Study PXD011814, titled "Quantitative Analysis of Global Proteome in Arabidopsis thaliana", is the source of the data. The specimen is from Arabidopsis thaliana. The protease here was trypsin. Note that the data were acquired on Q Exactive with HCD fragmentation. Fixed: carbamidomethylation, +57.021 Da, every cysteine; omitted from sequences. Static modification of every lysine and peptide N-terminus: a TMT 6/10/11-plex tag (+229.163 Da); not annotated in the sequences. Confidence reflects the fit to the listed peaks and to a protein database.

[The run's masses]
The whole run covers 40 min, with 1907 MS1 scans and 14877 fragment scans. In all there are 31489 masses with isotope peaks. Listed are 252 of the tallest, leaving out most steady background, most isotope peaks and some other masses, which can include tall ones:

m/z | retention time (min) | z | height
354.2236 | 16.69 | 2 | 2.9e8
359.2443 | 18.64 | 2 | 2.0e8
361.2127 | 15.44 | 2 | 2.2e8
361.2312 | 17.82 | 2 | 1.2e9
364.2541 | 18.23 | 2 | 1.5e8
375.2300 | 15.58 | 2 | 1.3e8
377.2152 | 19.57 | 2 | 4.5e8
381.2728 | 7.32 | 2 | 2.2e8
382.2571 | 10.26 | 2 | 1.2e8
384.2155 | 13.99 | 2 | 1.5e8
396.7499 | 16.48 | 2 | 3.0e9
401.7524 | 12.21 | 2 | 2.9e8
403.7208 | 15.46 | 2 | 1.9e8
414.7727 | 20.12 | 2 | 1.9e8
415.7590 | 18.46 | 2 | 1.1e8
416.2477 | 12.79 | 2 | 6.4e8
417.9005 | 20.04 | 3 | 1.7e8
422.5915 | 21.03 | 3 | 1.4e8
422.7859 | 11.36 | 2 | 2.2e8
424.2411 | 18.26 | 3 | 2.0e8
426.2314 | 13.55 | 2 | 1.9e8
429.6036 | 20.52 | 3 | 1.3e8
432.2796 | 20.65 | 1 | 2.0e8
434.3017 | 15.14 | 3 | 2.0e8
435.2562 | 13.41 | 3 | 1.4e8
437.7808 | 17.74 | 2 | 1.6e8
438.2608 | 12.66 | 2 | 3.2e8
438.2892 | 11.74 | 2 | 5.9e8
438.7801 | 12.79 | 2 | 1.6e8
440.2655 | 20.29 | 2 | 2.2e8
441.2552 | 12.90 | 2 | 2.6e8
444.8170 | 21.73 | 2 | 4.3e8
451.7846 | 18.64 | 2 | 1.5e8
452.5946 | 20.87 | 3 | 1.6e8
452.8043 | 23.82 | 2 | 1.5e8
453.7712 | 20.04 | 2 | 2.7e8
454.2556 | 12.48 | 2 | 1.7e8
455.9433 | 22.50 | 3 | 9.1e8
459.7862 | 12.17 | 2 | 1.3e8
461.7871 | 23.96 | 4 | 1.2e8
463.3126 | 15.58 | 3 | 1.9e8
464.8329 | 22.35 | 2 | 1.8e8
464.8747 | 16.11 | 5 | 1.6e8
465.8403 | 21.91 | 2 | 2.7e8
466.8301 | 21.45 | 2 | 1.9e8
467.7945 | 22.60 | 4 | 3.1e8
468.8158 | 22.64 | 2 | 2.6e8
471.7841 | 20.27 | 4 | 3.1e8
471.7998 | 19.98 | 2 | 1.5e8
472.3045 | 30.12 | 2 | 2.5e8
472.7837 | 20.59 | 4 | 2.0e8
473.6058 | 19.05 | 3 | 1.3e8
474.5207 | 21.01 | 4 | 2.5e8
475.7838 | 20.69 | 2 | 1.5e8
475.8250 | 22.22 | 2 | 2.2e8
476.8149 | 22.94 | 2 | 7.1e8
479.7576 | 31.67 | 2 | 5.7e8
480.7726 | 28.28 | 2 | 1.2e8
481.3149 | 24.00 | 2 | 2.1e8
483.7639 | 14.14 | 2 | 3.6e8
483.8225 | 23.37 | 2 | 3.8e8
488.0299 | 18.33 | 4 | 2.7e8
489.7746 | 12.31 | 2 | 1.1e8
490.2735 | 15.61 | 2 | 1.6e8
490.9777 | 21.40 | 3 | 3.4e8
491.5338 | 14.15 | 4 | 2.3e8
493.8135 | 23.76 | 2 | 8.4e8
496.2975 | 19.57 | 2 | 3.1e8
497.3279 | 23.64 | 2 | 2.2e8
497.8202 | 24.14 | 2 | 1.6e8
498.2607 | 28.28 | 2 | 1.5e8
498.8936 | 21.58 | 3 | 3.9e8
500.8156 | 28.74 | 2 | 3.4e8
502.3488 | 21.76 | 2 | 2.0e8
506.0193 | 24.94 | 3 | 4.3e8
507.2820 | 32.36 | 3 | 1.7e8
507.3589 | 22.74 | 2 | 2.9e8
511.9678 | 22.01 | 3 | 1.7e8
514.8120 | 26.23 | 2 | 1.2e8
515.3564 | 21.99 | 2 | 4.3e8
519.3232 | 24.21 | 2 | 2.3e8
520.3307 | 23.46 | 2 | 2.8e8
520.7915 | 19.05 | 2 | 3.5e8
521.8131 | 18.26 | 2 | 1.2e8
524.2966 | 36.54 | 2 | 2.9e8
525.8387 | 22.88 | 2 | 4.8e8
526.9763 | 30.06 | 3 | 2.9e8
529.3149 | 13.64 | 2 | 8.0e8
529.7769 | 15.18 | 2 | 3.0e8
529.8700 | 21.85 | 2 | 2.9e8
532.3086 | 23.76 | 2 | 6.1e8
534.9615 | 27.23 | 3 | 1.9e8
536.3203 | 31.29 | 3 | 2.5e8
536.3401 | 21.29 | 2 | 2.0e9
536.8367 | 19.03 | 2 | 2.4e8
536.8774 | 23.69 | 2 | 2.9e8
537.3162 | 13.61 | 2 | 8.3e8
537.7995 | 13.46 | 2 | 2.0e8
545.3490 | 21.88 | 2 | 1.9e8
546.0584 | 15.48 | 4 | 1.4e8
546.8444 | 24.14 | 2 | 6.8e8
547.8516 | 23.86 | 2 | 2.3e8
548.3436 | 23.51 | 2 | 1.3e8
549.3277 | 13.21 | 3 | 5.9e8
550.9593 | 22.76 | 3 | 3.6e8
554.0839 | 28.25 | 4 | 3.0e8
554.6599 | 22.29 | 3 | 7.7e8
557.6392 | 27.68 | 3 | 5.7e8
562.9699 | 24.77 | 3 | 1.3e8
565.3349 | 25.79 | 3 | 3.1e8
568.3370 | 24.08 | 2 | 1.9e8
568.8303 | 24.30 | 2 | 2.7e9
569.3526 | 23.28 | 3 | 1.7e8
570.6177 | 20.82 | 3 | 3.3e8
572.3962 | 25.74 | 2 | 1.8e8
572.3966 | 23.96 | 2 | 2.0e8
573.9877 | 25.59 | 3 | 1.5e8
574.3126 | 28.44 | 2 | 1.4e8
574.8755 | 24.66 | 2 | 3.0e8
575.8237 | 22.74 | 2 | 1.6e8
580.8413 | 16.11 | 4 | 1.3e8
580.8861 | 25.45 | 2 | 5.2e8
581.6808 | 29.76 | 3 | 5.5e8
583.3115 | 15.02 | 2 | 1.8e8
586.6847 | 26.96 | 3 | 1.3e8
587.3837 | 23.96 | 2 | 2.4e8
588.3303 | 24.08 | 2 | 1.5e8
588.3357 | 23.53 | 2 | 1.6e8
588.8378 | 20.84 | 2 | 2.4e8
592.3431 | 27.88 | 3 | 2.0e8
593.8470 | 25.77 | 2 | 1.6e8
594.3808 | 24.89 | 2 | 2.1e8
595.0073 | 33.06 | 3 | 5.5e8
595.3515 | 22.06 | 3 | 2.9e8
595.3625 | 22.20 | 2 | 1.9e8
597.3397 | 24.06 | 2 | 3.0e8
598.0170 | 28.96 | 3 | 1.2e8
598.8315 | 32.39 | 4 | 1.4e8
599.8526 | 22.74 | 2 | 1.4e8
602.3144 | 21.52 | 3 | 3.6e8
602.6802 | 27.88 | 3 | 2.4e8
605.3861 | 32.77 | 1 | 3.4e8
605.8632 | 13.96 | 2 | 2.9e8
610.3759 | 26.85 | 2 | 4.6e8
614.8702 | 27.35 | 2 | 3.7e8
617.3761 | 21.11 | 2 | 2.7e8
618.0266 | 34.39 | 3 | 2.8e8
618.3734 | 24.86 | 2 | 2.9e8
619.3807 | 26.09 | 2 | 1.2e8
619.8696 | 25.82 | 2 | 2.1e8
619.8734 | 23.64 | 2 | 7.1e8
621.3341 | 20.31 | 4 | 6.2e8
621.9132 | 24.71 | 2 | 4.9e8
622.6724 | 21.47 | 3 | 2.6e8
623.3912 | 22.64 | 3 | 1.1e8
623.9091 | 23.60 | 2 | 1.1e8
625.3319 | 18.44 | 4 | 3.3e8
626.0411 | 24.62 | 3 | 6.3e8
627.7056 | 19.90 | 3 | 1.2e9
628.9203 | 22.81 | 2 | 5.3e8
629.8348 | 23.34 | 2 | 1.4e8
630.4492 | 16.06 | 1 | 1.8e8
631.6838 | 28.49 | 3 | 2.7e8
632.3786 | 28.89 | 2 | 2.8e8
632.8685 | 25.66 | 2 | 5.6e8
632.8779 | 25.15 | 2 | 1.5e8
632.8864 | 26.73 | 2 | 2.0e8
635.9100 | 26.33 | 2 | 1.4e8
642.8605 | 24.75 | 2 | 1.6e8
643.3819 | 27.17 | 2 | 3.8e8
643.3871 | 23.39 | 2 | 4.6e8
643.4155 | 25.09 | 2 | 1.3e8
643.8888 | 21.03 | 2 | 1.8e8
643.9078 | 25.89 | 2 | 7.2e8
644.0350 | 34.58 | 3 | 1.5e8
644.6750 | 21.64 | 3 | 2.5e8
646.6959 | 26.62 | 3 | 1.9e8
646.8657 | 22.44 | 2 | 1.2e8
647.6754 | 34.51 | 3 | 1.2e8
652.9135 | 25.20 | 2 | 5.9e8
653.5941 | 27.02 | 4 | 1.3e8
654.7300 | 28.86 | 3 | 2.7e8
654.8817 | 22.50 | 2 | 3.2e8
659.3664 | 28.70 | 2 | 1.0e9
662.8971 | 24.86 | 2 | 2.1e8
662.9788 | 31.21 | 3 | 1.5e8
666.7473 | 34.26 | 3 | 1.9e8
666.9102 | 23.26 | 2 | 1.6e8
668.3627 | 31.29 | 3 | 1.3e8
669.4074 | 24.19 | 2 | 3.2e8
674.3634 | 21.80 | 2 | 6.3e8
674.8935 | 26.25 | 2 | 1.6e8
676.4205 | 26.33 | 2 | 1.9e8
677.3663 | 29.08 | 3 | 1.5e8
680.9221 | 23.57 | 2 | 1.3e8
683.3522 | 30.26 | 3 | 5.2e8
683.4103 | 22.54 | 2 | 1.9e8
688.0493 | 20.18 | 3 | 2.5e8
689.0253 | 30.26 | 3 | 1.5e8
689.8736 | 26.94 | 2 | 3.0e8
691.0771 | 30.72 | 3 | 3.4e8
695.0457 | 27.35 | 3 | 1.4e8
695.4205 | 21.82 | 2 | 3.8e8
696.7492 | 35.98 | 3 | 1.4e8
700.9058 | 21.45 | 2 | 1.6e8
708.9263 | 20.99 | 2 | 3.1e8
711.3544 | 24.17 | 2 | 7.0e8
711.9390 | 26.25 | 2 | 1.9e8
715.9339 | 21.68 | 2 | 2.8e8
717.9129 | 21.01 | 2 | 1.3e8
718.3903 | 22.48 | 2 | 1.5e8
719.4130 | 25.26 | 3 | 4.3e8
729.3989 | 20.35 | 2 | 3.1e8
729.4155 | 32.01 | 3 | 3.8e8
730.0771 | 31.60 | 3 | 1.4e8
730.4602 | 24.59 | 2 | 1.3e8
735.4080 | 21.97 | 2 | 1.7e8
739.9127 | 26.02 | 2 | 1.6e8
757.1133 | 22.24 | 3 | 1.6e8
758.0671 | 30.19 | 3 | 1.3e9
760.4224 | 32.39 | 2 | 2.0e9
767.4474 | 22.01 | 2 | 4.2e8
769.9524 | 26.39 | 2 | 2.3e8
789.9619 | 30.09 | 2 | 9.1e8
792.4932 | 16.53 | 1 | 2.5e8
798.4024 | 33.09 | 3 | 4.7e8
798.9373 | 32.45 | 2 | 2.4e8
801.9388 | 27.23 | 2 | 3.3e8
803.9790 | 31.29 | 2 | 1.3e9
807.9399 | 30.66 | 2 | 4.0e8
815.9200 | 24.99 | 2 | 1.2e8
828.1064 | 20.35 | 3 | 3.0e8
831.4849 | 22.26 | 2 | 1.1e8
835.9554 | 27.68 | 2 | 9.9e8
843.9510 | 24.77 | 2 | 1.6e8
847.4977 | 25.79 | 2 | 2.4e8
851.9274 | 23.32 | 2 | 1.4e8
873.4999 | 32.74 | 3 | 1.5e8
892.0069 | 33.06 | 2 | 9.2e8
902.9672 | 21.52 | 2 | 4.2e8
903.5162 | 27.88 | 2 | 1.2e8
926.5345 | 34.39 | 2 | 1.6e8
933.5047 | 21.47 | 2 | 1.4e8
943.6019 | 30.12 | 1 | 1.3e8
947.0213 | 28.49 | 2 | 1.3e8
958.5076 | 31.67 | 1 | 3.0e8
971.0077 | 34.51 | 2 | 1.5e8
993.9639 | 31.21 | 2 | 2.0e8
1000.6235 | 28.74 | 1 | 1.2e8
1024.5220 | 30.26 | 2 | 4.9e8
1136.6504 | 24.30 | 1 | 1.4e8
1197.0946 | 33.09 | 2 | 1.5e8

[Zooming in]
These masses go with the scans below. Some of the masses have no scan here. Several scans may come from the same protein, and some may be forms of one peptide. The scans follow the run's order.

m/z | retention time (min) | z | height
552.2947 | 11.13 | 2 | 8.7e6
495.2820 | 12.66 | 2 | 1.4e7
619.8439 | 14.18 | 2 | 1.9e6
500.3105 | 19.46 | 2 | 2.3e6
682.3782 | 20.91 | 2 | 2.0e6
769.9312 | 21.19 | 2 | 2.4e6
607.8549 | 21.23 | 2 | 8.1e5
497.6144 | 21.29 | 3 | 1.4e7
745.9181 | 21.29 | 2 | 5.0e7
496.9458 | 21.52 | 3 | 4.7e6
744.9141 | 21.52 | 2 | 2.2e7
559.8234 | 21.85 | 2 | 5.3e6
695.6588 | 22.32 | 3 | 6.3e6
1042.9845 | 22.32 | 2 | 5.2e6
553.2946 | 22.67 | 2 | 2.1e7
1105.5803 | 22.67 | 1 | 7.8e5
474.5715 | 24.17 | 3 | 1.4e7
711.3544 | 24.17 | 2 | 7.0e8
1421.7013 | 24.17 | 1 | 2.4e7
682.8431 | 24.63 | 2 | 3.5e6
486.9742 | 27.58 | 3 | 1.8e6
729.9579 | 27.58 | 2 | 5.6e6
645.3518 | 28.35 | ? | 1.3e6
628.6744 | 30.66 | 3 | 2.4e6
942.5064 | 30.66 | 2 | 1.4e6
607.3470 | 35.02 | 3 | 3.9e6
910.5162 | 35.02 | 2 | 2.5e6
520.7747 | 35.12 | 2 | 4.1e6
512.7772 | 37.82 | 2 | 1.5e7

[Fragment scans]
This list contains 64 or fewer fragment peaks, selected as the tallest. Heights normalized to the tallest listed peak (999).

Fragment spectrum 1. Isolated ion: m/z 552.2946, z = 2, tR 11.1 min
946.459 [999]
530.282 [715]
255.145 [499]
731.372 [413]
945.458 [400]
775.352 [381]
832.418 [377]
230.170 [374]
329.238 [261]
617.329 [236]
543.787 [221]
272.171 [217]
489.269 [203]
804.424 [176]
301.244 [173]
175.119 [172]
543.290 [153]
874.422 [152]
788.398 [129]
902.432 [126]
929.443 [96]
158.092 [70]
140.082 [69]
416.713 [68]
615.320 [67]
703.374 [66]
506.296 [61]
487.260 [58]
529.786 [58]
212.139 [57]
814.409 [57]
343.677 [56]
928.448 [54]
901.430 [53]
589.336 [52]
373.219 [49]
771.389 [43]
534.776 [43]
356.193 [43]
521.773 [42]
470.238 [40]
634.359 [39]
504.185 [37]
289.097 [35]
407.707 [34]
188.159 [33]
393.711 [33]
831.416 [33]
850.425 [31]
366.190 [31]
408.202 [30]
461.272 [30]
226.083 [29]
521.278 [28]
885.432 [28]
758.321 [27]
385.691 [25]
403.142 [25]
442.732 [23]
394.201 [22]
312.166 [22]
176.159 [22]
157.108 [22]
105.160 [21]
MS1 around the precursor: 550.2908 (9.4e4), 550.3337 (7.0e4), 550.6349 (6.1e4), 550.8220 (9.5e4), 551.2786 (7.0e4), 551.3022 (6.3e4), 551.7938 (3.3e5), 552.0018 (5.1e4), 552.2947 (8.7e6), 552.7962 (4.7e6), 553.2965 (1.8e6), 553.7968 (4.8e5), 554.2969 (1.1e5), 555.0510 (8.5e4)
Likeliest peptide: VCQNTPR
How sure: almost certain
Source protein: Methionine--tRNA ligase, cytoplasmic (At4g13780, Q9SVN5)
Peak annotations:
157.108: y1-H2O
158.092: y1-NH3
175.119: y1
230.170: tag ion
255.145: y2-NH3
272.171: y2
289.097: int(CQ)
301.244: a1
329.238: b1
356.193: y3-NH3
373.219: y3
403.142: int(CQN)
461.272: a2
470.238: y4-NH3
487.260: y4
489.269: b2
504.185: int(CQNT)
543.290: p-H2O 2+
543.787: p-NH3 2+
589.336: a3
615.320: y5
617.329: b3
703.374: a4
731.372: b4
758.321: y6-NH3
775.352: y6
804.424: a5
814.409: b5-H2O
832.418: b5

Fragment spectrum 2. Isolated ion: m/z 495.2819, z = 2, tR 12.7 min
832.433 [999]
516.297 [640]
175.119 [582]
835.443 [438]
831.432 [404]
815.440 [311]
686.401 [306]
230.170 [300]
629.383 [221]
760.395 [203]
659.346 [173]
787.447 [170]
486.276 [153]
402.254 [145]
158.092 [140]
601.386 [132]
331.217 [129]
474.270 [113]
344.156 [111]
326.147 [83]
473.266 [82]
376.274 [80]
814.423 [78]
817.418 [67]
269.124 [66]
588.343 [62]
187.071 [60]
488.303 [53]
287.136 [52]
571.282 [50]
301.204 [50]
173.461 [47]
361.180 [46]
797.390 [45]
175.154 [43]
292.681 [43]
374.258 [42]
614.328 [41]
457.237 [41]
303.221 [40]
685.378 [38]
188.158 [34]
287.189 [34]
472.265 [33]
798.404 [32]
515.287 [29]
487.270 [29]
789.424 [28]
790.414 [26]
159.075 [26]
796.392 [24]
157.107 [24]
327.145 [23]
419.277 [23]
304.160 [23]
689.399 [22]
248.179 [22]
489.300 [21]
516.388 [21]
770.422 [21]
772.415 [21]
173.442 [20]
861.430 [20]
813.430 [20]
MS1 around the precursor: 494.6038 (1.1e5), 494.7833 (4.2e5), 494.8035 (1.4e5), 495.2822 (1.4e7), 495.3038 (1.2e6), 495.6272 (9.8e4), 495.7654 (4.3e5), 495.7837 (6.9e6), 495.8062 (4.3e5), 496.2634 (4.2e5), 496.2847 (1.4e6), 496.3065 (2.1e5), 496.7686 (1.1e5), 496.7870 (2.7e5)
Likeliest peptide: TANIGER
How sure: almost certain
Source protein: Methionine--tRNA ligase, cytoplasmic (At4g13780, Q9SVN5)
Peak annotations:
157.107: y1-H2O
158.092: y1-NH3
159.075: int(GE-CO)
175.119: y1
187.071: int(GE)
230.170: tag ion
287.136: y2-NH3
303.221: a1
304.160: y2
331.217: b1
344.156: y3-NH3
361.180: y3
374.258: a2
402.254: b2
457.237: y4-NH3
474.270: y4
486.276: p-H2O 2+
488.303: a3
516.297: b3
571.282: y5-NH3
601.386: a4
629.383: b4
659.346: y6
686.401: b5
787.447: a6
815.440: b6

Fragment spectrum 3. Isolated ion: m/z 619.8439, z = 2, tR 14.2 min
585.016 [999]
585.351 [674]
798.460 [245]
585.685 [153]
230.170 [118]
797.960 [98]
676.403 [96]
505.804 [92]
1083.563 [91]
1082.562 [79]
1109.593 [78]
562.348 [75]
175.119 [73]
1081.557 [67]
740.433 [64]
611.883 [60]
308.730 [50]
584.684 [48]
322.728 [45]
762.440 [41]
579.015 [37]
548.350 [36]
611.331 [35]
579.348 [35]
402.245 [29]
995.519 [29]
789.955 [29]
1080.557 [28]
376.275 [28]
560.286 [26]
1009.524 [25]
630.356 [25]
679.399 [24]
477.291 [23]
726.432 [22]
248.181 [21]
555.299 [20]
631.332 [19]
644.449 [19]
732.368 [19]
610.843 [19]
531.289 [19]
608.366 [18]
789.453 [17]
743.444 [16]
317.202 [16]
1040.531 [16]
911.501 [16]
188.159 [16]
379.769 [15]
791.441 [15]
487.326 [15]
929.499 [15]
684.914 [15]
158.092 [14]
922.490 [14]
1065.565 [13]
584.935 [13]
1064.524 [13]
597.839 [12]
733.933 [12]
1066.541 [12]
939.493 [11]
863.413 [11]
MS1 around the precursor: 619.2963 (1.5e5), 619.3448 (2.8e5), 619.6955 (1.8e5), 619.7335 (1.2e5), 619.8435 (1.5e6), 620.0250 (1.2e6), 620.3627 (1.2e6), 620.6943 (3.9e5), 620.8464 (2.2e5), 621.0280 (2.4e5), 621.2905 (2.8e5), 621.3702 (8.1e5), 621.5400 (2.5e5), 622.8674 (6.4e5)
Likeliest peptide: SNEATMK
How sure: highly likely
Source protein: NAD(P)H-quinone oxidoreductase subunit 2 B, chloroplastic (ndhB2, P0CC33)
Peak annotations:
230.170: tag ion
317.202: b1
376.275: y1
560.286: b3
608.366: y3
610.843: p-H2O 2+
611.331: p-NH3 2+
631.332: b4
679.399: y4
732.368: b5
863.413: b6
922.490: y6

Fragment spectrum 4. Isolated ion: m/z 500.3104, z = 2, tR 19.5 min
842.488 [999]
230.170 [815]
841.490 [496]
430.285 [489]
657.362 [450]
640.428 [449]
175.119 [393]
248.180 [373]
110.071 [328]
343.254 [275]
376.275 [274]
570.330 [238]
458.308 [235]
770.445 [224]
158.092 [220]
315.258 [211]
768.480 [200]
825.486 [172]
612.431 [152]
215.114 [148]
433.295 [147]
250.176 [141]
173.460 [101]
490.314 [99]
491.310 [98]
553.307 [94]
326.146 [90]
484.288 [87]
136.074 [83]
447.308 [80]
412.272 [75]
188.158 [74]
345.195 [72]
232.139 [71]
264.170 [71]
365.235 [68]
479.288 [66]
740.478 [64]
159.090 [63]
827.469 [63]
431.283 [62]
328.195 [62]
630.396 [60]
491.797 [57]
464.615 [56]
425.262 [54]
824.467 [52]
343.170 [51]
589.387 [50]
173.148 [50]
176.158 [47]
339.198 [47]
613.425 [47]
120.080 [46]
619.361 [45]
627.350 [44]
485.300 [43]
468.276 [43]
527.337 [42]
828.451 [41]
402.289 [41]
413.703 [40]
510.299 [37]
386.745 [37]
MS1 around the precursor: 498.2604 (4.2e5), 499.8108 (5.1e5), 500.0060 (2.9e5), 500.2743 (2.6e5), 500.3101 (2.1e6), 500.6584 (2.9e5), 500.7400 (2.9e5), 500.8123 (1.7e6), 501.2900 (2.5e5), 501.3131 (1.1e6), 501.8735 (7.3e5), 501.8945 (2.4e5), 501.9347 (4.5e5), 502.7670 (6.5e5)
Likeliest peptide: LSPLQGR
How sure: almost certain
Source protein: hypothetical protein (AT9943_LOCUS7267, A0A7G2EBR4)
Peak annotations:
158.092: y1-NH3
175.119: y1
215.114: y2-NH3
230.170: tag ion
232.139: y2
315.258: a1
343.170: y3-NH3
343.254: b1
402.289: a2
412.272: b2-H2O
430.285: b2
491.310: p-H2O 2+
491.797: p-NH3 2+
527.337: b3
553.307: y5-NH3
570.330: y5
612.431: a4
640.428: b4
657.362: y6
768.480: b5

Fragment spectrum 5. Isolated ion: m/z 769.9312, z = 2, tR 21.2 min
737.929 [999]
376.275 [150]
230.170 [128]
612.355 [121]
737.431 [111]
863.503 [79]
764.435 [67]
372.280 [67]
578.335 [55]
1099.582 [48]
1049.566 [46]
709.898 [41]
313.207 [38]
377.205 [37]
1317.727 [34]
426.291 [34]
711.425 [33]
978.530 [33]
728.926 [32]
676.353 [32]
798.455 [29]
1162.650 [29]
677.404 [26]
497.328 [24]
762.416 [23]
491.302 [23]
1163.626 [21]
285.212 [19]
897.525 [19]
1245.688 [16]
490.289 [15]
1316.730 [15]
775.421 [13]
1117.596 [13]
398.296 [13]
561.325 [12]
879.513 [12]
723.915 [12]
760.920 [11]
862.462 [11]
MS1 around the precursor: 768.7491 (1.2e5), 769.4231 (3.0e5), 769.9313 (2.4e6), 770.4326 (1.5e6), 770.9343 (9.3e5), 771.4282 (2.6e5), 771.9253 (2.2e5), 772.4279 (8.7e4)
Likeliest peptide: M(+15.99)IADVSVSDK
How sure: almost certain
Source protein: UDP-glucose 6-dehydrogenase 2 (UGD2, Q9LIA8) (or a close relative)
Peak annotations:
230.170: tag ion
376.275: y1
377.205: b1
426.291: b2-CH4SO
490.289: b2
491.302: y2
497.328: b3-CH4SO
561.325: b3
578.335: y3
612.355: b4-CH4SO
676.353: b4
677.404: y4
711.425: b5-CH4SO
737.929: p-CH4SO 2+
760.920: p-H2O 2+
764.435: y5
775.421: b5
798.455: b6-CH4SO
863.503: y6
897.525: b7-CH4SO
978.530: y7
1049.566: y8
1099.582: b9-CH4SO
1162.650: y9

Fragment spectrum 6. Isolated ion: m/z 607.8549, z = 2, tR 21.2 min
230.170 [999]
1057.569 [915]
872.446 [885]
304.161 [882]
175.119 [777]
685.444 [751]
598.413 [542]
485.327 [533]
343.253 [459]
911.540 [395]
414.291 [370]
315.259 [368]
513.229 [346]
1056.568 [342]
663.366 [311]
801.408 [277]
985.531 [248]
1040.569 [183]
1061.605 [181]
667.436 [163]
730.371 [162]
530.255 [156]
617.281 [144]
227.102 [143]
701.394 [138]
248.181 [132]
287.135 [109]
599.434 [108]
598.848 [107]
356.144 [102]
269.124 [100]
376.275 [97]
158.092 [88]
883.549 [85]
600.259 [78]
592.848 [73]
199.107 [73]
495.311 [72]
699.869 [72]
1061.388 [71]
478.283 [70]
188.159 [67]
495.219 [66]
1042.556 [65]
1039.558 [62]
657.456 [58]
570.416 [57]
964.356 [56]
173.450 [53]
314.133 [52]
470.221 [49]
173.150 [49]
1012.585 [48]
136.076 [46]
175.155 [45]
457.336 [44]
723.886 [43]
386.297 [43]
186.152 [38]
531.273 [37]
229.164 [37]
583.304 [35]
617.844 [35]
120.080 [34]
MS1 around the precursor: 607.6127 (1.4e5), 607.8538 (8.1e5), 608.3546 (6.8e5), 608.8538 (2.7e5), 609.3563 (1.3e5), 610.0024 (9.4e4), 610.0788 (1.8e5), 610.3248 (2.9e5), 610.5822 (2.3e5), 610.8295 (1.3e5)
Likeliest peptide: IAALSPEER
How sure: highly likely
Source protein: Large ribosomal subunit protein bL12 C-terminal domain-containing protein (At3g06040, A0A384L0Y5)
Peak annotations:
158.092: y1-NH3
175.119: y1
199.107: int(PE-CO)
227.102: int(PE)
230.170: tag ion
287.135: y2-NH3
304.161: y2
314.133: int(SPE)
315.259: a1
343.253: b1
356.144: int(PEE)
386.297: a2
414.291: b2
457.336: a3
485.327: b3
513.229: y4-NH3
530.255: y4
570.416: a4
598.413: b4
598.848: p-H2O 2+
600.259: y5-NH3
617.281: y5
667.436: b5-H2O
685.444: b5
730.371: y6
801.408: y7
872.446: y8
883.549: a7
911.540: b7

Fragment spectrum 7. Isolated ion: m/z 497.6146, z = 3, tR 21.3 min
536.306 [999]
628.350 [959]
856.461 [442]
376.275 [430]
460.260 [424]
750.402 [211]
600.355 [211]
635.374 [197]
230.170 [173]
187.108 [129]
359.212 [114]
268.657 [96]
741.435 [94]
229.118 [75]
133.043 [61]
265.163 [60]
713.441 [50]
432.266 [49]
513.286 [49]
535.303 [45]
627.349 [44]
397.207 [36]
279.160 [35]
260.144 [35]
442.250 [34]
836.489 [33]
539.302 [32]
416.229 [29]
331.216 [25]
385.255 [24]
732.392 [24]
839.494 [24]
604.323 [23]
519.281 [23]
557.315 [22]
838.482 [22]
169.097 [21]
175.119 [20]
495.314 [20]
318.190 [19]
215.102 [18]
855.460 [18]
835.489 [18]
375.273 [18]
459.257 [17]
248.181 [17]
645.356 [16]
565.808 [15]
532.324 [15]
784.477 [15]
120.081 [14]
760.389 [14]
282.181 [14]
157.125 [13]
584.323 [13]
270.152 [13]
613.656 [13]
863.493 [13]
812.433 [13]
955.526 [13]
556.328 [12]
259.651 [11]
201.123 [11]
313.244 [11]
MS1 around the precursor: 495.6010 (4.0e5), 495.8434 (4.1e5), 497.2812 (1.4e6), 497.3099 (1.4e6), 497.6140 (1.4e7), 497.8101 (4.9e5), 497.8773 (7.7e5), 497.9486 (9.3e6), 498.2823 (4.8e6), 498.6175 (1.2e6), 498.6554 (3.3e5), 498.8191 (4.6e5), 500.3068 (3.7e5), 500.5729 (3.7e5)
Likeliest peptide: ETPAIDVCK
How sure: almost certain
Source protein: UDP-glucose 6-dehydrogenase 2 (UGD2, Q9LIA8) (or a close relative)
Peak annotations:
133.043: immonium C(cam)
169.097: int(PA)
187.108: int(DV-CO)
201.123: int(ID-CO)
215.102: int(DV)
229.118: int(ID)
230.170: tag ion
260.144: y2-NH3 2+
268.657: y2 2+
282.181: int(PAI)
318.190: y3 2+
331.216: a1
359.212: b1
376.275: y1
397.207: int(PAID)
432.266: a2
442.250: b2-H2O
460.260: b2
519.281: y2-NH3
536.306: y2
539.302: b3-H2O
557.315: b3
600.355: a4
628.350: b4
635.374: y3
713.441: a5
732.392: y4-H2O
741.435: b5
750.402: y4
856.461: b6
863.493: y5
955.526: b7

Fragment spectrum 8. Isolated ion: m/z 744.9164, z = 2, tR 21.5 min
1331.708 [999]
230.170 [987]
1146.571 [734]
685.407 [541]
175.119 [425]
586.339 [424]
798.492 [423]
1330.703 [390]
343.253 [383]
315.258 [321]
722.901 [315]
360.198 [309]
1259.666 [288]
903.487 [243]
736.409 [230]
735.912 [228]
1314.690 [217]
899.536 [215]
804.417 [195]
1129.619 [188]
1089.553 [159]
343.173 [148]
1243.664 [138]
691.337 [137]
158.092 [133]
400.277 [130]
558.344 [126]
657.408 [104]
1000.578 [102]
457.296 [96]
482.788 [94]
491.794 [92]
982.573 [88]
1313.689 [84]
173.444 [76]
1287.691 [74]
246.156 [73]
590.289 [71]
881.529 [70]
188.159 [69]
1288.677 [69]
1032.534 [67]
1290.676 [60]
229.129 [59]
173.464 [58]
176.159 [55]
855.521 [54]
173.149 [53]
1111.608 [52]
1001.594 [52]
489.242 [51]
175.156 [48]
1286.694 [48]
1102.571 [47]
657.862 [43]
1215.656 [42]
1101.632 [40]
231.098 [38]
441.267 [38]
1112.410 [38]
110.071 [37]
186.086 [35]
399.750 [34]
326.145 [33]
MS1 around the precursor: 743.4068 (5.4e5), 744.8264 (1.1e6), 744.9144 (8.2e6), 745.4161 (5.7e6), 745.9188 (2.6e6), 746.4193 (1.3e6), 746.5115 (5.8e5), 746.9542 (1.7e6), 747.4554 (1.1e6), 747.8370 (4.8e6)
Likeliest peptide: LGGEVLTTENAR
How sure: almost certain
Source protein: Aspartate carbamoyltransferase, chloroplastic (PYRB, P49077)
Peak annotations:
158.092: y1-NH3
175.119: y1
186.086: int(NA)
229.129: y2-NH3
230.170: tag ion
231.098: int(TE)
246.156: y2
315.258: a1
343.173: y3-NH3
343.253: b1
360.198: y3
400.277: b2
457.296: b3
489.242: y4
558.344: a4
586.339: b4
590.289: y5
657.408: a5
685.407: b5
691.337: y6
735.912: p-H2O 2+
736.409: p-NH3 2+
798.492: b6
804.417: y7
881.529: b7-H2O
899.536: b7
903.487: y8
982.573: b8-H2O
1000.578: b8
1032.534: y9
1089.553: y10
1101.632: a9
1111.608: b9-H2O
1129.619: b9
1146.571: y11
1243.664: b10
1314.690: b11

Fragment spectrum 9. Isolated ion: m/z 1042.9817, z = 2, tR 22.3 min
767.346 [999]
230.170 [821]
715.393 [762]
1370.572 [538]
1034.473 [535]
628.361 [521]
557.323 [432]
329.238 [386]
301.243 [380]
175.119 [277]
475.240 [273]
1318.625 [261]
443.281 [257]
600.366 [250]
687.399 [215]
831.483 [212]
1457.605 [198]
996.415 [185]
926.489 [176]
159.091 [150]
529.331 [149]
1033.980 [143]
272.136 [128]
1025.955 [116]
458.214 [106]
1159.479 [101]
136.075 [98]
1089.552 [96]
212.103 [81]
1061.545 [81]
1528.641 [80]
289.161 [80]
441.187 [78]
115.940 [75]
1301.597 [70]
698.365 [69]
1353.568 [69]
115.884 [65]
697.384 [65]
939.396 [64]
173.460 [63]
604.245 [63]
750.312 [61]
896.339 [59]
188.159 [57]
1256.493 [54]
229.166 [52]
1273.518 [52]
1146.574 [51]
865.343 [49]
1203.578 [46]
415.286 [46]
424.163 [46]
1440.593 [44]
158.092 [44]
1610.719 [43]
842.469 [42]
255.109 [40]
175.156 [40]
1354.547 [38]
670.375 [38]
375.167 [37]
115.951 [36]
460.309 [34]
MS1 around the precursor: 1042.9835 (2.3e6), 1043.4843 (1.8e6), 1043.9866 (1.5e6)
Likeliest peptide: VNNASPNYGGDYEWNR
How sure: almost certain
Source protein: Single-stranded DNA-binding protein WHY1, chloroplastic (WHY1, Q9M9S3)
Peak annotations:
136.075: immonium Y
158.092: y1-NH3
159.091: immonium W
175.119: y1
212.103: int(PN)
230.170: tag ion
272.136: y2-NH3
289.161: y2
301.243: a1
329.238: b1
375.167: int(PNY)
415.286: a2
443.281: b2
458.214: y3-NH3
475.240: y3
529.331: a3
557.323: b3
600.366: a4
628.361: b4
687.399: a5
697.384: b5-H2O
698.365: b5-NH3
715.393: b5
750.312: y5-NH3
767.346: y5
865.343: y6-NH3
926.489: b7
939.396: y7
996.415: y8
1033.980: p-H2O 2+
1034.473: p-NH3 2+
1089.552: b8
1146.574: b9
1159.479: y9
1256.493: y10-NH3
1273.518: y10
1301.597: b11-NH3
1318.625: b11
1370.572: y11
1457.605: y12
1528.641: y13
1610.719: b13

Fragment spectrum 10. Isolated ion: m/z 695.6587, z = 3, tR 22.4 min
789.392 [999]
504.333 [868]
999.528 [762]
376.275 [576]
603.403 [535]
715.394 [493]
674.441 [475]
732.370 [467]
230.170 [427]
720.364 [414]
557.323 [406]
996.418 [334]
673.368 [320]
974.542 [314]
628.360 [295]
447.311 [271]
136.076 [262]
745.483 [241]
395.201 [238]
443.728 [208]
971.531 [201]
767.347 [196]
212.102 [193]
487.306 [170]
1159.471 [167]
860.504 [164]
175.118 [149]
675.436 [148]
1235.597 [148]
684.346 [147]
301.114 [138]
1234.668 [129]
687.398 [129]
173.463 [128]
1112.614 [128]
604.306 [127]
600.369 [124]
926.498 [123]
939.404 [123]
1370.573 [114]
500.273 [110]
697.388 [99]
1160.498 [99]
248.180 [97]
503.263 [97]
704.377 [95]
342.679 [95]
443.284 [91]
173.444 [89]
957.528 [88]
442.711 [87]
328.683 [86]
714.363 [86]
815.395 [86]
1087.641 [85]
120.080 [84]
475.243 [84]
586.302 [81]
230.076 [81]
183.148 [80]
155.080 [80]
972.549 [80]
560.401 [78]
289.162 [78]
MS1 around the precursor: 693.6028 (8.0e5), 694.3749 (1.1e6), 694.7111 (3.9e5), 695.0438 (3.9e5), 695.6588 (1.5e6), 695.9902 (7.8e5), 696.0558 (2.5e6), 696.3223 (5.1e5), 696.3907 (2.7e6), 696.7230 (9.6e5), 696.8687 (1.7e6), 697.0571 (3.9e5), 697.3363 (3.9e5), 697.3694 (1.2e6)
The same neutral mass as scan 9, at another charge and at about the same time. The peaks in common include that scan's y1, y2, y3, y5, y7, y8, y9 and y11.
Likeliest peptide: VNNASPNYGGDYEWNR
How sure: almost certain
Source protein: Single-stranded DNA-binding protein WHY1, chloroplastic (WHY1, Q9M9S3)
Peak annotations:
136.076: immonium Y
175.118: y1
230.076: int(GGD)
230.170: tag ion
289.162: y2
443.284: b2
475.243: y3
557.323: b3
600.369: a4
628.360: b4
687.398: a5
697.388: b5-H2O
715.394: b5
767.347: y5
926.498: b7
939.404: y7
996.418: y8
1159.471: y9
1370.573: y11

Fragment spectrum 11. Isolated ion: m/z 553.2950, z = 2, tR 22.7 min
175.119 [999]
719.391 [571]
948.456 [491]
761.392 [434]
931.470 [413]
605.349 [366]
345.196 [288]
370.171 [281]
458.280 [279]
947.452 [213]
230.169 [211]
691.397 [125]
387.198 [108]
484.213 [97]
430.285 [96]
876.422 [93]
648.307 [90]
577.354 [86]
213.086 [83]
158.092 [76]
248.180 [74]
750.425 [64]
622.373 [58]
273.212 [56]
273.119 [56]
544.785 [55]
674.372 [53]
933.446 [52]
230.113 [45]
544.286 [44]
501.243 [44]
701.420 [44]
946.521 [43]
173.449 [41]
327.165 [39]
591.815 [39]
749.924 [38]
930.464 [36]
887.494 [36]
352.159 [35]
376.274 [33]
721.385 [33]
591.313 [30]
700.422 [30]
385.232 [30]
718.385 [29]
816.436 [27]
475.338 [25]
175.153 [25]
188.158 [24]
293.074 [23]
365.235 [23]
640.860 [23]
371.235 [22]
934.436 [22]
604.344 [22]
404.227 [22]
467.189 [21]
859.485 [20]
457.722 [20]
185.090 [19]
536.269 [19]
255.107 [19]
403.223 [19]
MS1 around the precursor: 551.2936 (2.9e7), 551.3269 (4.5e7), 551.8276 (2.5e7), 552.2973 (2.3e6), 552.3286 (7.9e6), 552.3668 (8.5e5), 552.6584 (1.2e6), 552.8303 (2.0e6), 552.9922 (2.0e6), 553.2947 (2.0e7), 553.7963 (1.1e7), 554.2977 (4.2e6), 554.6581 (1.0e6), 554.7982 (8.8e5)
Likeliest peptide: DLFNPDR
How sure: almost certain
Source protein: UDP-glucose 6-dehydrogenase 2 (UGD2, Q9LIA8) (or a close relative)
Peak annotations:
158.092: y1-NH3
175.119: y1
185.090: int(PD-CO)
213.086: int(PD)
230.169: tag ion
273.119: y2-NH3
345.196: b1
370.171: y3-NH3
387.198: y3
430.285: a2
458.280: b2
484.213: y4-NH3
501.243: y4
544.286: p-H2O 2+
544.785: p-NH3 2+
577.354: a3
605.349: b3
648.307: y5
691.397: a4
719.391: b4
761.392: y6
816.436: b5
931.470: b6

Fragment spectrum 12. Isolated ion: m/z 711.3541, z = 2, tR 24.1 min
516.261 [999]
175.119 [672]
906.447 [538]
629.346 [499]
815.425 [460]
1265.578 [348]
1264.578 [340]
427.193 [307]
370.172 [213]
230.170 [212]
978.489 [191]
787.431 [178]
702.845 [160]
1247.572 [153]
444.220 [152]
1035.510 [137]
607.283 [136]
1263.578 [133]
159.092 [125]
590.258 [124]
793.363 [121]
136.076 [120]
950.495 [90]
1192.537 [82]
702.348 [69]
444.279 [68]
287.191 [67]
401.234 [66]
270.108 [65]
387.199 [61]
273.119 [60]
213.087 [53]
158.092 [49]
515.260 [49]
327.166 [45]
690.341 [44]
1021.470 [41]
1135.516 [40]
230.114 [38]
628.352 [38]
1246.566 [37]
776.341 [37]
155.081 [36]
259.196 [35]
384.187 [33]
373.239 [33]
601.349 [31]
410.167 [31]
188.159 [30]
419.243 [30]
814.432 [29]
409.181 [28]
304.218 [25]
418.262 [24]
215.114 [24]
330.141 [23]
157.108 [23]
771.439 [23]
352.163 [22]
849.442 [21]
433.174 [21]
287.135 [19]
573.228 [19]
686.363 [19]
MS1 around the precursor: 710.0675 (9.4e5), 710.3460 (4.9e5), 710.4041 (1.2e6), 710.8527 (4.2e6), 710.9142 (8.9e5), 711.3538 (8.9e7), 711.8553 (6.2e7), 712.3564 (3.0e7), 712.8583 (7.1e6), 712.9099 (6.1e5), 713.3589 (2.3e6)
Likeliest peptide: GNDLWYGPDR
How sure: almost certain
Source protein: Chlorophyll a-b binding protein 3, chloroplastic (LHCB3, Q9S7M0)
Peak annotations:
136.076: immonium Y
155.081: int(GP)
157.108: y1-H2O
158.092: y1-NH3
159.092: immonium W
175.119: y1
213.087: int(PD)
230.170: tag ion
259.196: a1
270.108: int(GPD)
273.119: y2-NH3
287.191: b1
370.172: y3-NH3
373.239: a2
387.199: y3
401.234: b2
427.193: y4-NH3
433.174: int(YGPD)
444.220: y4
516.261: b3
590.258: y5-NH3
601.349: a4
607.283: y5
629.346: b4
702.348: p-H2O 2+
702.845: p-NH3 2+
776.341: y6-NH3
787.431: a5
793.363: y6
815.425: b5
906.447: y7
950.495: a6
978.489: b6
1021.470: y8
1035.510: b7
1135.516: y9

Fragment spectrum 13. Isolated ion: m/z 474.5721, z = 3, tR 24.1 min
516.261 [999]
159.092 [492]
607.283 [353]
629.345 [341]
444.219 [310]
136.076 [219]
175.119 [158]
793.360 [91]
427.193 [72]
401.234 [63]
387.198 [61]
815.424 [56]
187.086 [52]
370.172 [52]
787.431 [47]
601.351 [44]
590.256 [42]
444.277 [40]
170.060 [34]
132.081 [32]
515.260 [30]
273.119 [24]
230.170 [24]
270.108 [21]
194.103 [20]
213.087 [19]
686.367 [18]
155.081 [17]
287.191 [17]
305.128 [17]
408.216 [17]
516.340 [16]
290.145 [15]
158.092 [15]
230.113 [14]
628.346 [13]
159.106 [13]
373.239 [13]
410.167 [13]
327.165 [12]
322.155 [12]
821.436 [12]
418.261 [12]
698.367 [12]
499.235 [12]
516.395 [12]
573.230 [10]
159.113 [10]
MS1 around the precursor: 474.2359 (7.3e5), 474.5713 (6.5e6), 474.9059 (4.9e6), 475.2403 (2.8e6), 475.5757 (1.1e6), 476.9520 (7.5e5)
Same neutral mass as scan 12, at another charge and at about the same time. The peaks in common include scan 12's b3, b4, b5, y1, y3, y4, y5 and y6.
Likeliest peptide: GNDLWYGPDR
How sure: almost certain
Source protein: Chlorophyll a-b binding protein 3, chloroplastic (LHCB3, Q9S7M0)
Peak annotations:
136.076: immonium Y
155.081: int(GP)
158.092: y1-NH3
159.092: immonium W
175.119: y1
194.103: y3 2+
213.087: int(PD)
230.170: tag ion
270.108: int(GPD)
273.119: y2-NH3
287.191: b1
290.145: y2
370.172: y3-NH3
373.239: a2
387.198: y3
401.234: b2
427.193: y4-NH3
444.219: y4
499.235: b3-NH3
516.261: b3
590.256: y5-NH3
601.351: a4
607.283: y5
629.345: b4
787.431: a5
793.360: y6
815.424: b5

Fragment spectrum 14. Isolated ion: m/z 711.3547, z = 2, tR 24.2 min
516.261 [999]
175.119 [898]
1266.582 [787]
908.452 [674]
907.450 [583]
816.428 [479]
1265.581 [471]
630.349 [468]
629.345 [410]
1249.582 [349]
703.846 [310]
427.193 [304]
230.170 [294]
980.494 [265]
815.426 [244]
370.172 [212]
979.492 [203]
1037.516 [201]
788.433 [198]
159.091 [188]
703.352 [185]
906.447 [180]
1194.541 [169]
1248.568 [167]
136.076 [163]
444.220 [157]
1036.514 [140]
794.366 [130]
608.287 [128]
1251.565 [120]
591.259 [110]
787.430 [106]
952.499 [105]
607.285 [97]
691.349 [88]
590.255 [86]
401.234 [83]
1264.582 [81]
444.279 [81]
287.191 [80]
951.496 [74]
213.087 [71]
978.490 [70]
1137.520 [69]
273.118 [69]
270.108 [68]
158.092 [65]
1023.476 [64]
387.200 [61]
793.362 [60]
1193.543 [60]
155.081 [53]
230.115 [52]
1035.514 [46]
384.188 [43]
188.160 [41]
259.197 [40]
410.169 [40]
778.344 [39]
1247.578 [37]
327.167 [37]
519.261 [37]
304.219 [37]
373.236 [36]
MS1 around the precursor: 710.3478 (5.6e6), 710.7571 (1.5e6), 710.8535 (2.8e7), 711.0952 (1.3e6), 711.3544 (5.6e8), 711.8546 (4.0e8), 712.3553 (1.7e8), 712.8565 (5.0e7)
The same neutral mass as scan 13, at another charge and at about the same time. Shared peaks include that scan's b3, b4, b5, y1, y3, y4, y5 and y6.
Likeliest peptide: GNDLWYGPDR
How sure: almost certain
Source protein: Chlorophyll a-b binding protein 3, chloroplastic (LHCB3, Q9S7M0)
Peak annotations:
136.076: immonium Y
158.092: y1-NH3
159.091: immonium W
175.119: y1
230.170: tag ion
259.197: a1
270.108: int(GPD)
273.118: y2-NH3
287.191: b1
370.172: y3-NH3
373.236: a2
387.200: y3
401.234: b2
427.193: y4-NH3
444.220: y4
516.261: b3
590.255: y5-NH3
607.285: y5
629.345: b4
787.430: a5
793.362: y6
815.426: b5
906.447: y7
978.490: b6
1035.514: b7
1247.578: b9

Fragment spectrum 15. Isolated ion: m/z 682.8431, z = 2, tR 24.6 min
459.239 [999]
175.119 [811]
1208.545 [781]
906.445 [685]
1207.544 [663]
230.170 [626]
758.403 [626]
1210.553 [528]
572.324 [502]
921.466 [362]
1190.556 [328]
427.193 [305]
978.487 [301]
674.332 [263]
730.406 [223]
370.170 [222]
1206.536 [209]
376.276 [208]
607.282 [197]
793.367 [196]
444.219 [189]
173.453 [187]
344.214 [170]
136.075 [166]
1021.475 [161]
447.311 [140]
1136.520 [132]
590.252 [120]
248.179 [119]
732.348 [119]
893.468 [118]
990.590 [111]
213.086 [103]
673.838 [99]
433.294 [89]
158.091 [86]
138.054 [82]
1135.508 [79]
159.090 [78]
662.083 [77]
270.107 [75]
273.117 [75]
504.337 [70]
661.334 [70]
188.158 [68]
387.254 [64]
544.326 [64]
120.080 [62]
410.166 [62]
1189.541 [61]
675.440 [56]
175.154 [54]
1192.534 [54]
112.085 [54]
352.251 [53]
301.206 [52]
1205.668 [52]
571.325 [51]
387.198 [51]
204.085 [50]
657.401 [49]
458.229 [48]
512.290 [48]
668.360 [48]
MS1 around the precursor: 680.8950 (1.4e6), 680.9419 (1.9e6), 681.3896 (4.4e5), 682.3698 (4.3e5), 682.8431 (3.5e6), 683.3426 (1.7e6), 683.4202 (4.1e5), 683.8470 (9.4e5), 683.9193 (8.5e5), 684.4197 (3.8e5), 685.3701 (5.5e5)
Against scan 12, the neutral mass is about 57.02 Da lighter. Recurring here: scan 12's y1, y3, y4, y5, y6, y7 and y8. Moved by the same mass: that scan's b2 to 344.214 (b1 here), b3 to 459.239 (b2 here), b4 to 572.324 (b3 here), b5 to 758.403 (b4 here), b6 to 921.466 (b5 here).
Likeliest peptide: NDLWYGPDR
How sure: almost certain
Source protein: Chlorophyll a-b binding protein 3, chloroplastic (LHCB3, Q9S7M0)
Peak annotations:
112.085: immonium R-NH3
136.075: immonium Y
158.091: y1-NH3
159.090: immonium W
175.119: y1
213.086: int(PD)
230.170: tag ion
270.107: int(GPD)
273.117: y2-NH3
344.214: b1
370.170: y3-NH3
387.198: y3
427.193: y4-NH3
444.219: y4
459.239: b2
544.326: a3
572.324: b3
590.252: y5-NH3
607.282: y5
673.838: p-H2O 2+
674.332: p-NH3 2+
730.406: a4
758.403: b4
793.367: y6
893.468: a5
906.445: y7
921.466: b5
978.487: b6
1021.475: y8
1190.556: b8

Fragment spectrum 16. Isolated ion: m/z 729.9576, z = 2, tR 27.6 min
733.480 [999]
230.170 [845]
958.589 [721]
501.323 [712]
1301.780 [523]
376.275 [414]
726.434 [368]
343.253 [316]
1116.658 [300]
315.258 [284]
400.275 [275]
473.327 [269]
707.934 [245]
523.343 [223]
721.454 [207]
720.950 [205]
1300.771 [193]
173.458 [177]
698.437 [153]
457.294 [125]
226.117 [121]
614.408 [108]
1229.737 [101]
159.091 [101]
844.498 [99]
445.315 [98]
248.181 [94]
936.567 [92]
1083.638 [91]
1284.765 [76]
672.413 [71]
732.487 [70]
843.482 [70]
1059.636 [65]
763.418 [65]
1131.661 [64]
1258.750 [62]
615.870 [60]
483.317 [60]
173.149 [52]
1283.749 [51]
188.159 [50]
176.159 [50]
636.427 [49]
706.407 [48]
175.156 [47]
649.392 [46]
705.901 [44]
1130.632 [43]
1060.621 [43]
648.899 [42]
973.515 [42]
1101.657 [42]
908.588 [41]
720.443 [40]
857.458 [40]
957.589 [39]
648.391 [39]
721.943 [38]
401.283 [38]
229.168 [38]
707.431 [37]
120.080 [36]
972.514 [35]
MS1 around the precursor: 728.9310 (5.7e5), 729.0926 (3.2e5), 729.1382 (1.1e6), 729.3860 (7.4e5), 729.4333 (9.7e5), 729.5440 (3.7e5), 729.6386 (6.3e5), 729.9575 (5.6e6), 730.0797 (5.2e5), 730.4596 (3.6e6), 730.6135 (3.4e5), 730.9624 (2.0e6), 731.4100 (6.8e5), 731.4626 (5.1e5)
Likeliest peptide: IGTPQPLFK
How sure: almost certain
Source protein: Methionine--tRNA ligase, cytoplasmic (At4g13780, Q9SVN5)
Peak annotations:
120.080: immonium F
226.117: int(PQ)
230.170: tag ion
315.258: a1
343.253: b1
376.275: y1
400.275: b2
473.327: a3
483.317: b3-H2O
501.323: b3
523.343: y2
636.427: y3
698.437: a5
720.950: p-H2O 2+
721.454: p-H2O 2+ 13C
726.434: b5
733.480: y4
936.567: b7
958.589: y6
1059.636: y7
1083.638: b8
1116.658: y8

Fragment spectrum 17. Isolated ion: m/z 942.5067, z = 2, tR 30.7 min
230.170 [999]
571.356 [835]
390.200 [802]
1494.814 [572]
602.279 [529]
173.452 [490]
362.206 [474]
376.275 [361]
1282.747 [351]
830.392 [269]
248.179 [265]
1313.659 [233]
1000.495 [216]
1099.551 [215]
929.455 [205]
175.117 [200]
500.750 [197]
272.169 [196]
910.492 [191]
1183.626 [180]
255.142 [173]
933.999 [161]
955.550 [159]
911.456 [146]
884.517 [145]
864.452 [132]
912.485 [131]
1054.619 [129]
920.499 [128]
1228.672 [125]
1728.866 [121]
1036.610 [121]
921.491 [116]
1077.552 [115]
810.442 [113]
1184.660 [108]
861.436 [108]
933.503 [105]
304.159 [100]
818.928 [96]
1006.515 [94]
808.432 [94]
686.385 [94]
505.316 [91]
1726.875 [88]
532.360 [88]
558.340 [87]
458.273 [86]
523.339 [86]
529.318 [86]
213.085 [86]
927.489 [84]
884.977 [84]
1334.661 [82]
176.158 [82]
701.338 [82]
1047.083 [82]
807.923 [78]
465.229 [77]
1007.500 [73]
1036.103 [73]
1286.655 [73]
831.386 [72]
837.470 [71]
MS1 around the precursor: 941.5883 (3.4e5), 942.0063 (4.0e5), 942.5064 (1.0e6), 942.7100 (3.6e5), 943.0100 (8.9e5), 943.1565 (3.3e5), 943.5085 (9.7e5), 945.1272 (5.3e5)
Likeliest peptide: CPDVEVAVVDISVPR
How sure: almost certain
Source protein: UDP-glucose 6-dehydrogenase 2 (UGD2, Q9LIA8)
Peak annotations:
175.117: y1
213.085: int(PD)
230.170: tag ion
255.142: y2-NH3
272.169: y2
362.206: a1
390.200: b1
458.273: y4
571.356: y5
602.279: b3
686.385: y6
701.338: b4
830.392: b5
884.517: y8
911.456: b6-H2O
929.455: b6
933.503: p-H2O 2+
933.999: p-NH3 2+
955.550: y9
1000.495: b7
1036.610: y10-H2O
1054.619: y10
1099.551: b8
1282.747: y12
1313.659: b10
1494.814: y14

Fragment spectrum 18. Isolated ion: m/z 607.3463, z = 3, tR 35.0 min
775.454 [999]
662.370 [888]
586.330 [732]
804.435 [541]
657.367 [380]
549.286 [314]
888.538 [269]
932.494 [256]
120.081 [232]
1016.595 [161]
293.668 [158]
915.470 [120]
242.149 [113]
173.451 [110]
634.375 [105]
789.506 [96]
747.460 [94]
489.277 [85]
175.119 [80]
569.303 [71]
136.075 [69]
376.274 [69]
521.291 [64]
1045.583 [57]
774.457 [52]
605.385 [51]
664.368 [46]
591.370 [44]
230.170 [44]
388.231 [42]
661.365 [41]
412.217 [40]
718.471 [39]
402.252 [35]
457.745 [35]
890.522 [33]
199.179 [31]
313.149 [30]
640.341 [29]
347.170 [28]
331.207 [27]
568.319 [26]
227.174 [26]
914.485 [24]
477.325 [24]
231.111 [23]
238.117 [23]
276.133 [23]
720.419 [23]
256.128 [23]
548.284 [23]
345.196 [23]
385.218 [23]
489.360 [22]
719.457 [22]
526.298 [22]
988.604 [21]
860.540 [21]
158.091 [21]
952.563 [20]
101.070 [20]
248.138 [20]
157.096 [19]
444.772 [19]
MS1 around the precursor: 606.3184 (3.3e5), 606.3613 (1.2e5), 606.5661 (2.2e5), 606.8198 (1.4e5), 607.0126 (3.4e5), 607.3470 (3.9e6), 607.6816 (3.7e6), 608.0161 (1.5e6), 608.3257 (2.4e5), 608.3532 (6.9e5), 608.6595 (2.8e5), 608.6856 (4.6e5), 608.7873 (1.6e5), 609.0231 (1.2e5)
Likeliest peptide: DGFLLLQFAPSAGVR
How sure: almost certain
Source protein: Single-stranded DNA-binding protein WHY1, chloroplastic (WHY1, Q9M9S3)
Peak annotations:
101.070: immonium Q
120.081: immonium F
157.096: int(GV)
158.091: y1-NH3
175.119: y1
199.179: int(LL-CO)
227.174: int(LL)
230.170: tag ion
238.117: int(APS-H2O)
242.149: int(LQ)
248.138: int(QF-CO)
256.128: int(APS)
276.133: int(QF)
293.668: y6 2+
313.149: int(PSAG)
331.207: y3
345.196: b1
347.170: int(QFA)
385.218: y4-NH3
412.217: int(PSAGV)
457.745: y9-H2O 2+
489.277: y5
521.291: a3
549.286: b3
568.319: y6-H2O
569.303: y6-NH3
586.330: y6
634.375: a4
640.341: y7-NH3
657.367: y7
662.370: b4
747.460: a5
775.454: b5
804.435: y8
860.540: a6
888.538: b6
914.485: y9-H2O
915.470: y9-NH3
932.494: y9
988.604: a7
1016.595: b7
1045.583: y10

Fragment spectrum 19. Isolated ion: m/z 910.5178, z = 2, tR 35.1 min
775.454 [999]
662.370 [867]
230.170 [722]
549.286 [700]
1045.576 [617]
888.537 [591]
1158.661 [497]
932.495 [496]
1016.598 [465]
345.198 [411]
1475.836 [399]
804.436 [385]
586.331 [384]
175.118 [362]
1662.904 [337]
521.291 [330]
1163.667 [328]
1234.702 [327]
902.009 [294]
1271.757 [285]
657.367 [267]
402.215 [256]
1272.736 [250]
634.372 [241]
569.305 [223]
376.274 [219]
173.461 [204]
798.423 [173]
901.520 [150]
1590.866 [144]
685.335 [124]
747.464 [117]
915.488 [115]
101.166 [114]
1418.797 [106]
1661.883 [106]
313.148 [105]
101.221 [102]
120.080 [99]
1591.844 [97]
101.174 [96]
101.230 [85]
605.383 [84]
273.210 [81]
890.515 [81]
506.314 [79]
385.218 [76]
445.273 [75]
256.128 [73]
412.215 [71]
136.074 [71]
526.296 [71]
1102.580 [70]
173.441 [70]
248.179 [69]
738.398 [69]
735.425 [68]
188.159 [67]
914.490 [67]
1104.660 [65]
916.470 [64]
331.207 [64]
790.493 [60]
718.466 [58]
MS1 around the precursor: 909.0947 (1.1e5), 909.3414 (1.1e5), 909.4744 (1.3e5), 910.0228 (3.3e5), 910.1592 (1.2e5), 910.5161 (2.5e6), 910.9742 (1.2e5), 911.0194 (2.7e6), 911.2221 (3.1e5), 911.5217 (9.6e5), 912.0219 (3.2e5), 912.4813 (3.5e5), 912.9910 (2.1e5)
The same neutral mass as scan 18, in a different charge state and at about the same time. Recurring here: scan 18's b7, y1, y3, y6, y7, y8, y9 and y10.
Likeliest peptide: DGFLLLQFAPSAGVR
How sure: almost certain
Source protein: Single-stranded DNA-binding protein WHY1, chloroplastic (WHY1, Q9M9S3)
Peak annotations:
120.080: immonium F
175.118: y1
230.170: tag ion
256.128: int(APS)
313.148: int(PSAG)
331.207: y3
345.198: b1
385.218: y4-NH3
402.215: b2
521.291: a3
549.286: b3
569.305: y6-NH3
586.331: y6
634.372: a4
657.367: y7
662.370: b4
747.464: a5
775.454: b5
804.436: y8
888.537: b6
901.520: p-H2O 2+
902.009: p-NH3 2+
914.490: y9-H2O
932.495: y9
1016.598: b7
1045.576: y10
1158.661: y11
1163.667: b8
1234.702: b9
1271.757: y12
1418.797: b11
1475.836: y14

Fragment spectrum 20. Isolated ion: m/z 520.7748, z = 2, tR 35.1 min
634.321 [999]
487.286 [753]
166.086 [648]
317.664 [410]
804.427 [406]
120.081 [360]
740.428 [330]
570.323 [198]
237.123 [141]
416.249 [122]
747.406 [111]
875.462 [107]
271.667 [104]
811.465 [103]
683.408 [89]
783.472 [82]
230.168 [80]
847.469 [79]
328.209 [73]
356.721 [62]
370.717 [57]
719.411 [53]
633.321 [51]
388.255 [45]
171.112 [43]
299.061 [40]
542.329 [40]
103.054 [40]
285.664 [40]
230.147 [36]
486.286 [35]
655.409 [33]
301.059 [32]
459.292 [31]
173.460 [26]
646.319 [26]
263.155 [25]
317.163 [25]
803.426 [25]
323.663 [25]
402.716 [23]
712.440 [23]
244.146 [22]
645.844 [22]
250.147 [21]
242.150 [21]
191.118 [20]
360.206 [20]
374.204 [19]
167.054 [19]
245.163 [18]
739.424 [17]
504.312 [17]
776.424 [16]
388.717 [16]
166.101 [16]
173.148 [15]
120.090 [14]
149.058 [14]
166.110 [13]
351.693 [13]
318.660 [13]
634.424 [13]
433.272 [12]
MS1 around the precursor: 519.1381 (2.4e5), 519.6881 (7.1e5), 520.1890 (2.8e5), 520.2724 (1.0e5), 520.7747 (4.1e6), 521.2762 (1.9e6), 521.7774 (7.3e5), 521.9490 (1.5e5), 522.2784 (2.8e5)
Likeliest peptide: WAM(+15.99)LGAF
How sure: almost certain
Source protein: Chlorophyll a-b binding protein 3, chloroplastic (LHCB3, Q9S7M0)
Peak annotations:
120.081: immonium F
166.086: y1
171.112: int(LG)
230.168: tag ion
237.123: y2
242.150: int(LGA)
388.255: a1
416.249: b1
459.292: a2
487.286: b2
570.323: b3-CH4SO
634.321: b3
683.408: b4-CH4SO
719.411: a4
740.428: b5-CH4SO
747.406: b4
804.427: b5
811.465: b6-CH4SO
847.469: a6
875.462: b6

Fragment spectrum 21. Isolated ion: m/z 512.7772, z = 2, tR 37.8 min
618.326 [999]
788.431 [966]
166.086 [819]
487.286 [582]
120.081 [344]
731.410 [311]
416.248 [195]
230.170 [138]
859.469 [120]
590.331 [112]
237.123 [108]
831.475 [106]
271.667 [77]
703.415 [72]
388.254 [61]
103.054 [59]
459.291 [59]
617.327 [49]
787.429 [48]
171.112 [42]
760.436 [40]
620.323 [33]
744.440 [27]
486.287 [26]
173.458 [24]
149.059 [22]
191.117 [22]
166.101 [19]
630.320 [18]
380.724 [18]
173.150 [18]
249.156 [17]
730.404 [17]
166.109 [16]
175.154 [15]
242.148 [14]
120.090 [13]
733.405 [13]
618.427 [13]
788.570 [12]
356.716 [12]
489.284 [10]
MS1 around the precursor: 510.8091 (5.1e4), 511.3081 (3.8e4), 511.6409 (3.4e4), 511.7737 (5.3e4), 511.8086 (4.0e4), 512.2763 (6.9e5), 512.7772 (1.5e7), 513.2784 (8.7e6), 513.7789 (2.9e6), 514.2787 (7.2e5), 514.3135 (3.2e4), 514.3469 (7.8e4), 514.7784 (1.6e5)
Against scan 20, this peptide measures about 16.00 Da lighter. The peaks in common include scan 20's b1, b2, y1 and y2. Shifted by that mass: that scan's b3 to 618.326, b4 to 731.410, b5 to 788.431, b6 to 859.469.
Likeliest peptide: WAMLGAF
How sure: almost certain
Source protein: Chlorophyll a-b binding protein 3, chloroplastic (LHCB3, Q9S7M0)
Peak annotations:
120.081: immonium F
166.086: y1
171.112: int(LG)
230.170: tag ion
237.123: y2
242.148: int(LGA)
388.254: a1
416.248: b1
459.291: a2
487.286: b2
590.331: a3
618.326: b3
703.415: a4
731.410: b4
760.436: a5
788.431: b5
831.475: a6
859.469: b6

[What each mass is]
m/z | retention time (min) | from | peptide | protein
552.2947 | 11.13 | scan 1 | VCQNTPR | At4g13780
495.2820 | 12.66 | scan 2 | TANIGER | At4g13780
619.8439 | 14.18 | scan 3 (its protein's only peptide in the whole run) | SNEATMK | ndhB2 (rests on one peptide)
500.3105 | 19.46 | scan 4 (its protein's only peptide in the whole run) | LSPLQGR | hypothetical protein (A0A7G2EBR4) (rests on one peptide)
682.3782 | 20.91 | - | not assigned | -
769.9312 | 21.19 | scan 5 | M(+15.99)IADVSVSDK | UGD2 (or a close relative)
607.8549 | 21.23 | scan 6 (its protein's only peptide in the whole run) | IAALSPEER | Large ribosomal subunit protein bL12 C-terminal domain-containing protein (A0A384L0Y5) (rests on one peptide)
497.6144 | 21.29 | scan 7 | ETPAIDVCK | UGD2 (or a close relative)
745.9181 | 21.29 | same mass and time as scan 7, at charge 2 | ETPAIDVCK | UGD2 (or a close relative)
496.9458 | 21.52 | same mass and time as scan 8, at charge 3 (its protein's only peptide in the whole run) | LGGEVLTTENAR | PYRB (rests on one peptide)
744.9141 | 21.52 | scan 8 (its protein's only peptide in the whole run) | LGGEVLTTENAR | PYRB (rests on one peptide)
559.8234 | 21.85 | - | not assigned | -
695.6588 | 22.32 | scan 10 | VNNASPNYGGDYEWNR | WHY1
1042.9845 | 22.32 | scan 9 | VNNASPNYGGDYEWNR | WHY1
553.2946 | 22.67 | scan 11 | DLFNPDR | UGD2 (or a close relative)
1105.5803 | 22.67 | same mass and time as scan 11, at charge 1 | DLFNPDR | UGD2 (or a close relative)
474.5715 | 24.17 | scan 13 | GNDLWYGPDR | LHCB3
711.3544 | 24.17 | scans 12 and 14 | GNDLWYGPDR | LHCB3
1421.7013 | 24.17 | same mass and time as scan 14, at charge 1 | GNDLWYGPDR | LHCB3
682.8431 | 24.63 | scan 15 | NDLWYGPDR | LHCB3
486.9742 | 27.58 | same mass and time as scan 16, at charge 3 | IGTPQPLFK | At4g13780
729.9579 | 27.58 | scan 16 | IGTPQPLFK | At4g13780
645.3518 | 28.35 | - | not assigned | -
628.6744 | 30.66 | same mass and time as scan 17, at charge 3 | CPDVEVAVVDISVPR | UGD2
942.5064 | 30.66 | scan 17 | CPDVEVAVVDISVPR | UGD2
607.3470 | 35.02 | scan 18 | DGFLLLQFAPSAGVR | WHY1
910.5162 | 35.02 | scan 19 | DGFLLLQFAPSAGVR | WHY1
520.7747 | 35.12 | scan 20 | WAM(+15.99)LGAF | LHCB3
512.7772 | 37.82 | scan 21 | WAMLGAF | LHCB3

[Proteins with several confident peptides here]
- Scans 1, 2 and 16: 3 peptides of Methionine--tRNA ligase, cytoplasmic (At4g13780, Q9SVN5). These scans cover residues 192-198, 561-569 and 730-736 of its 797 residues.
- Scans 5, 7, 11 and 17: 4 peptides of UDP-glucose 6-dehydrogenase 2 (UGD2, Q9LIA8). These scans cover residues 24-38, 112-121, 167-173 and 343-351 of its 480 residues. 3 of the peptides could also come from a close relative.
- Scans 9, 10, 18 and 19: 2 peptides of Single-stranded DNA-binding protein WHY1, chloroplastic (WHY1, Q9M9S3). These scans cover residues 116-130 and 248-263 of its 263 residues.
- Scans 12, 13, 14, 15, 20 and 21: 3 peptides of Chlorophyll a-b binding protein 3, chloroplastic (LHCB3, Q9S7M0). These scans cover residues 43-52 and 102-108 of its 265 residues.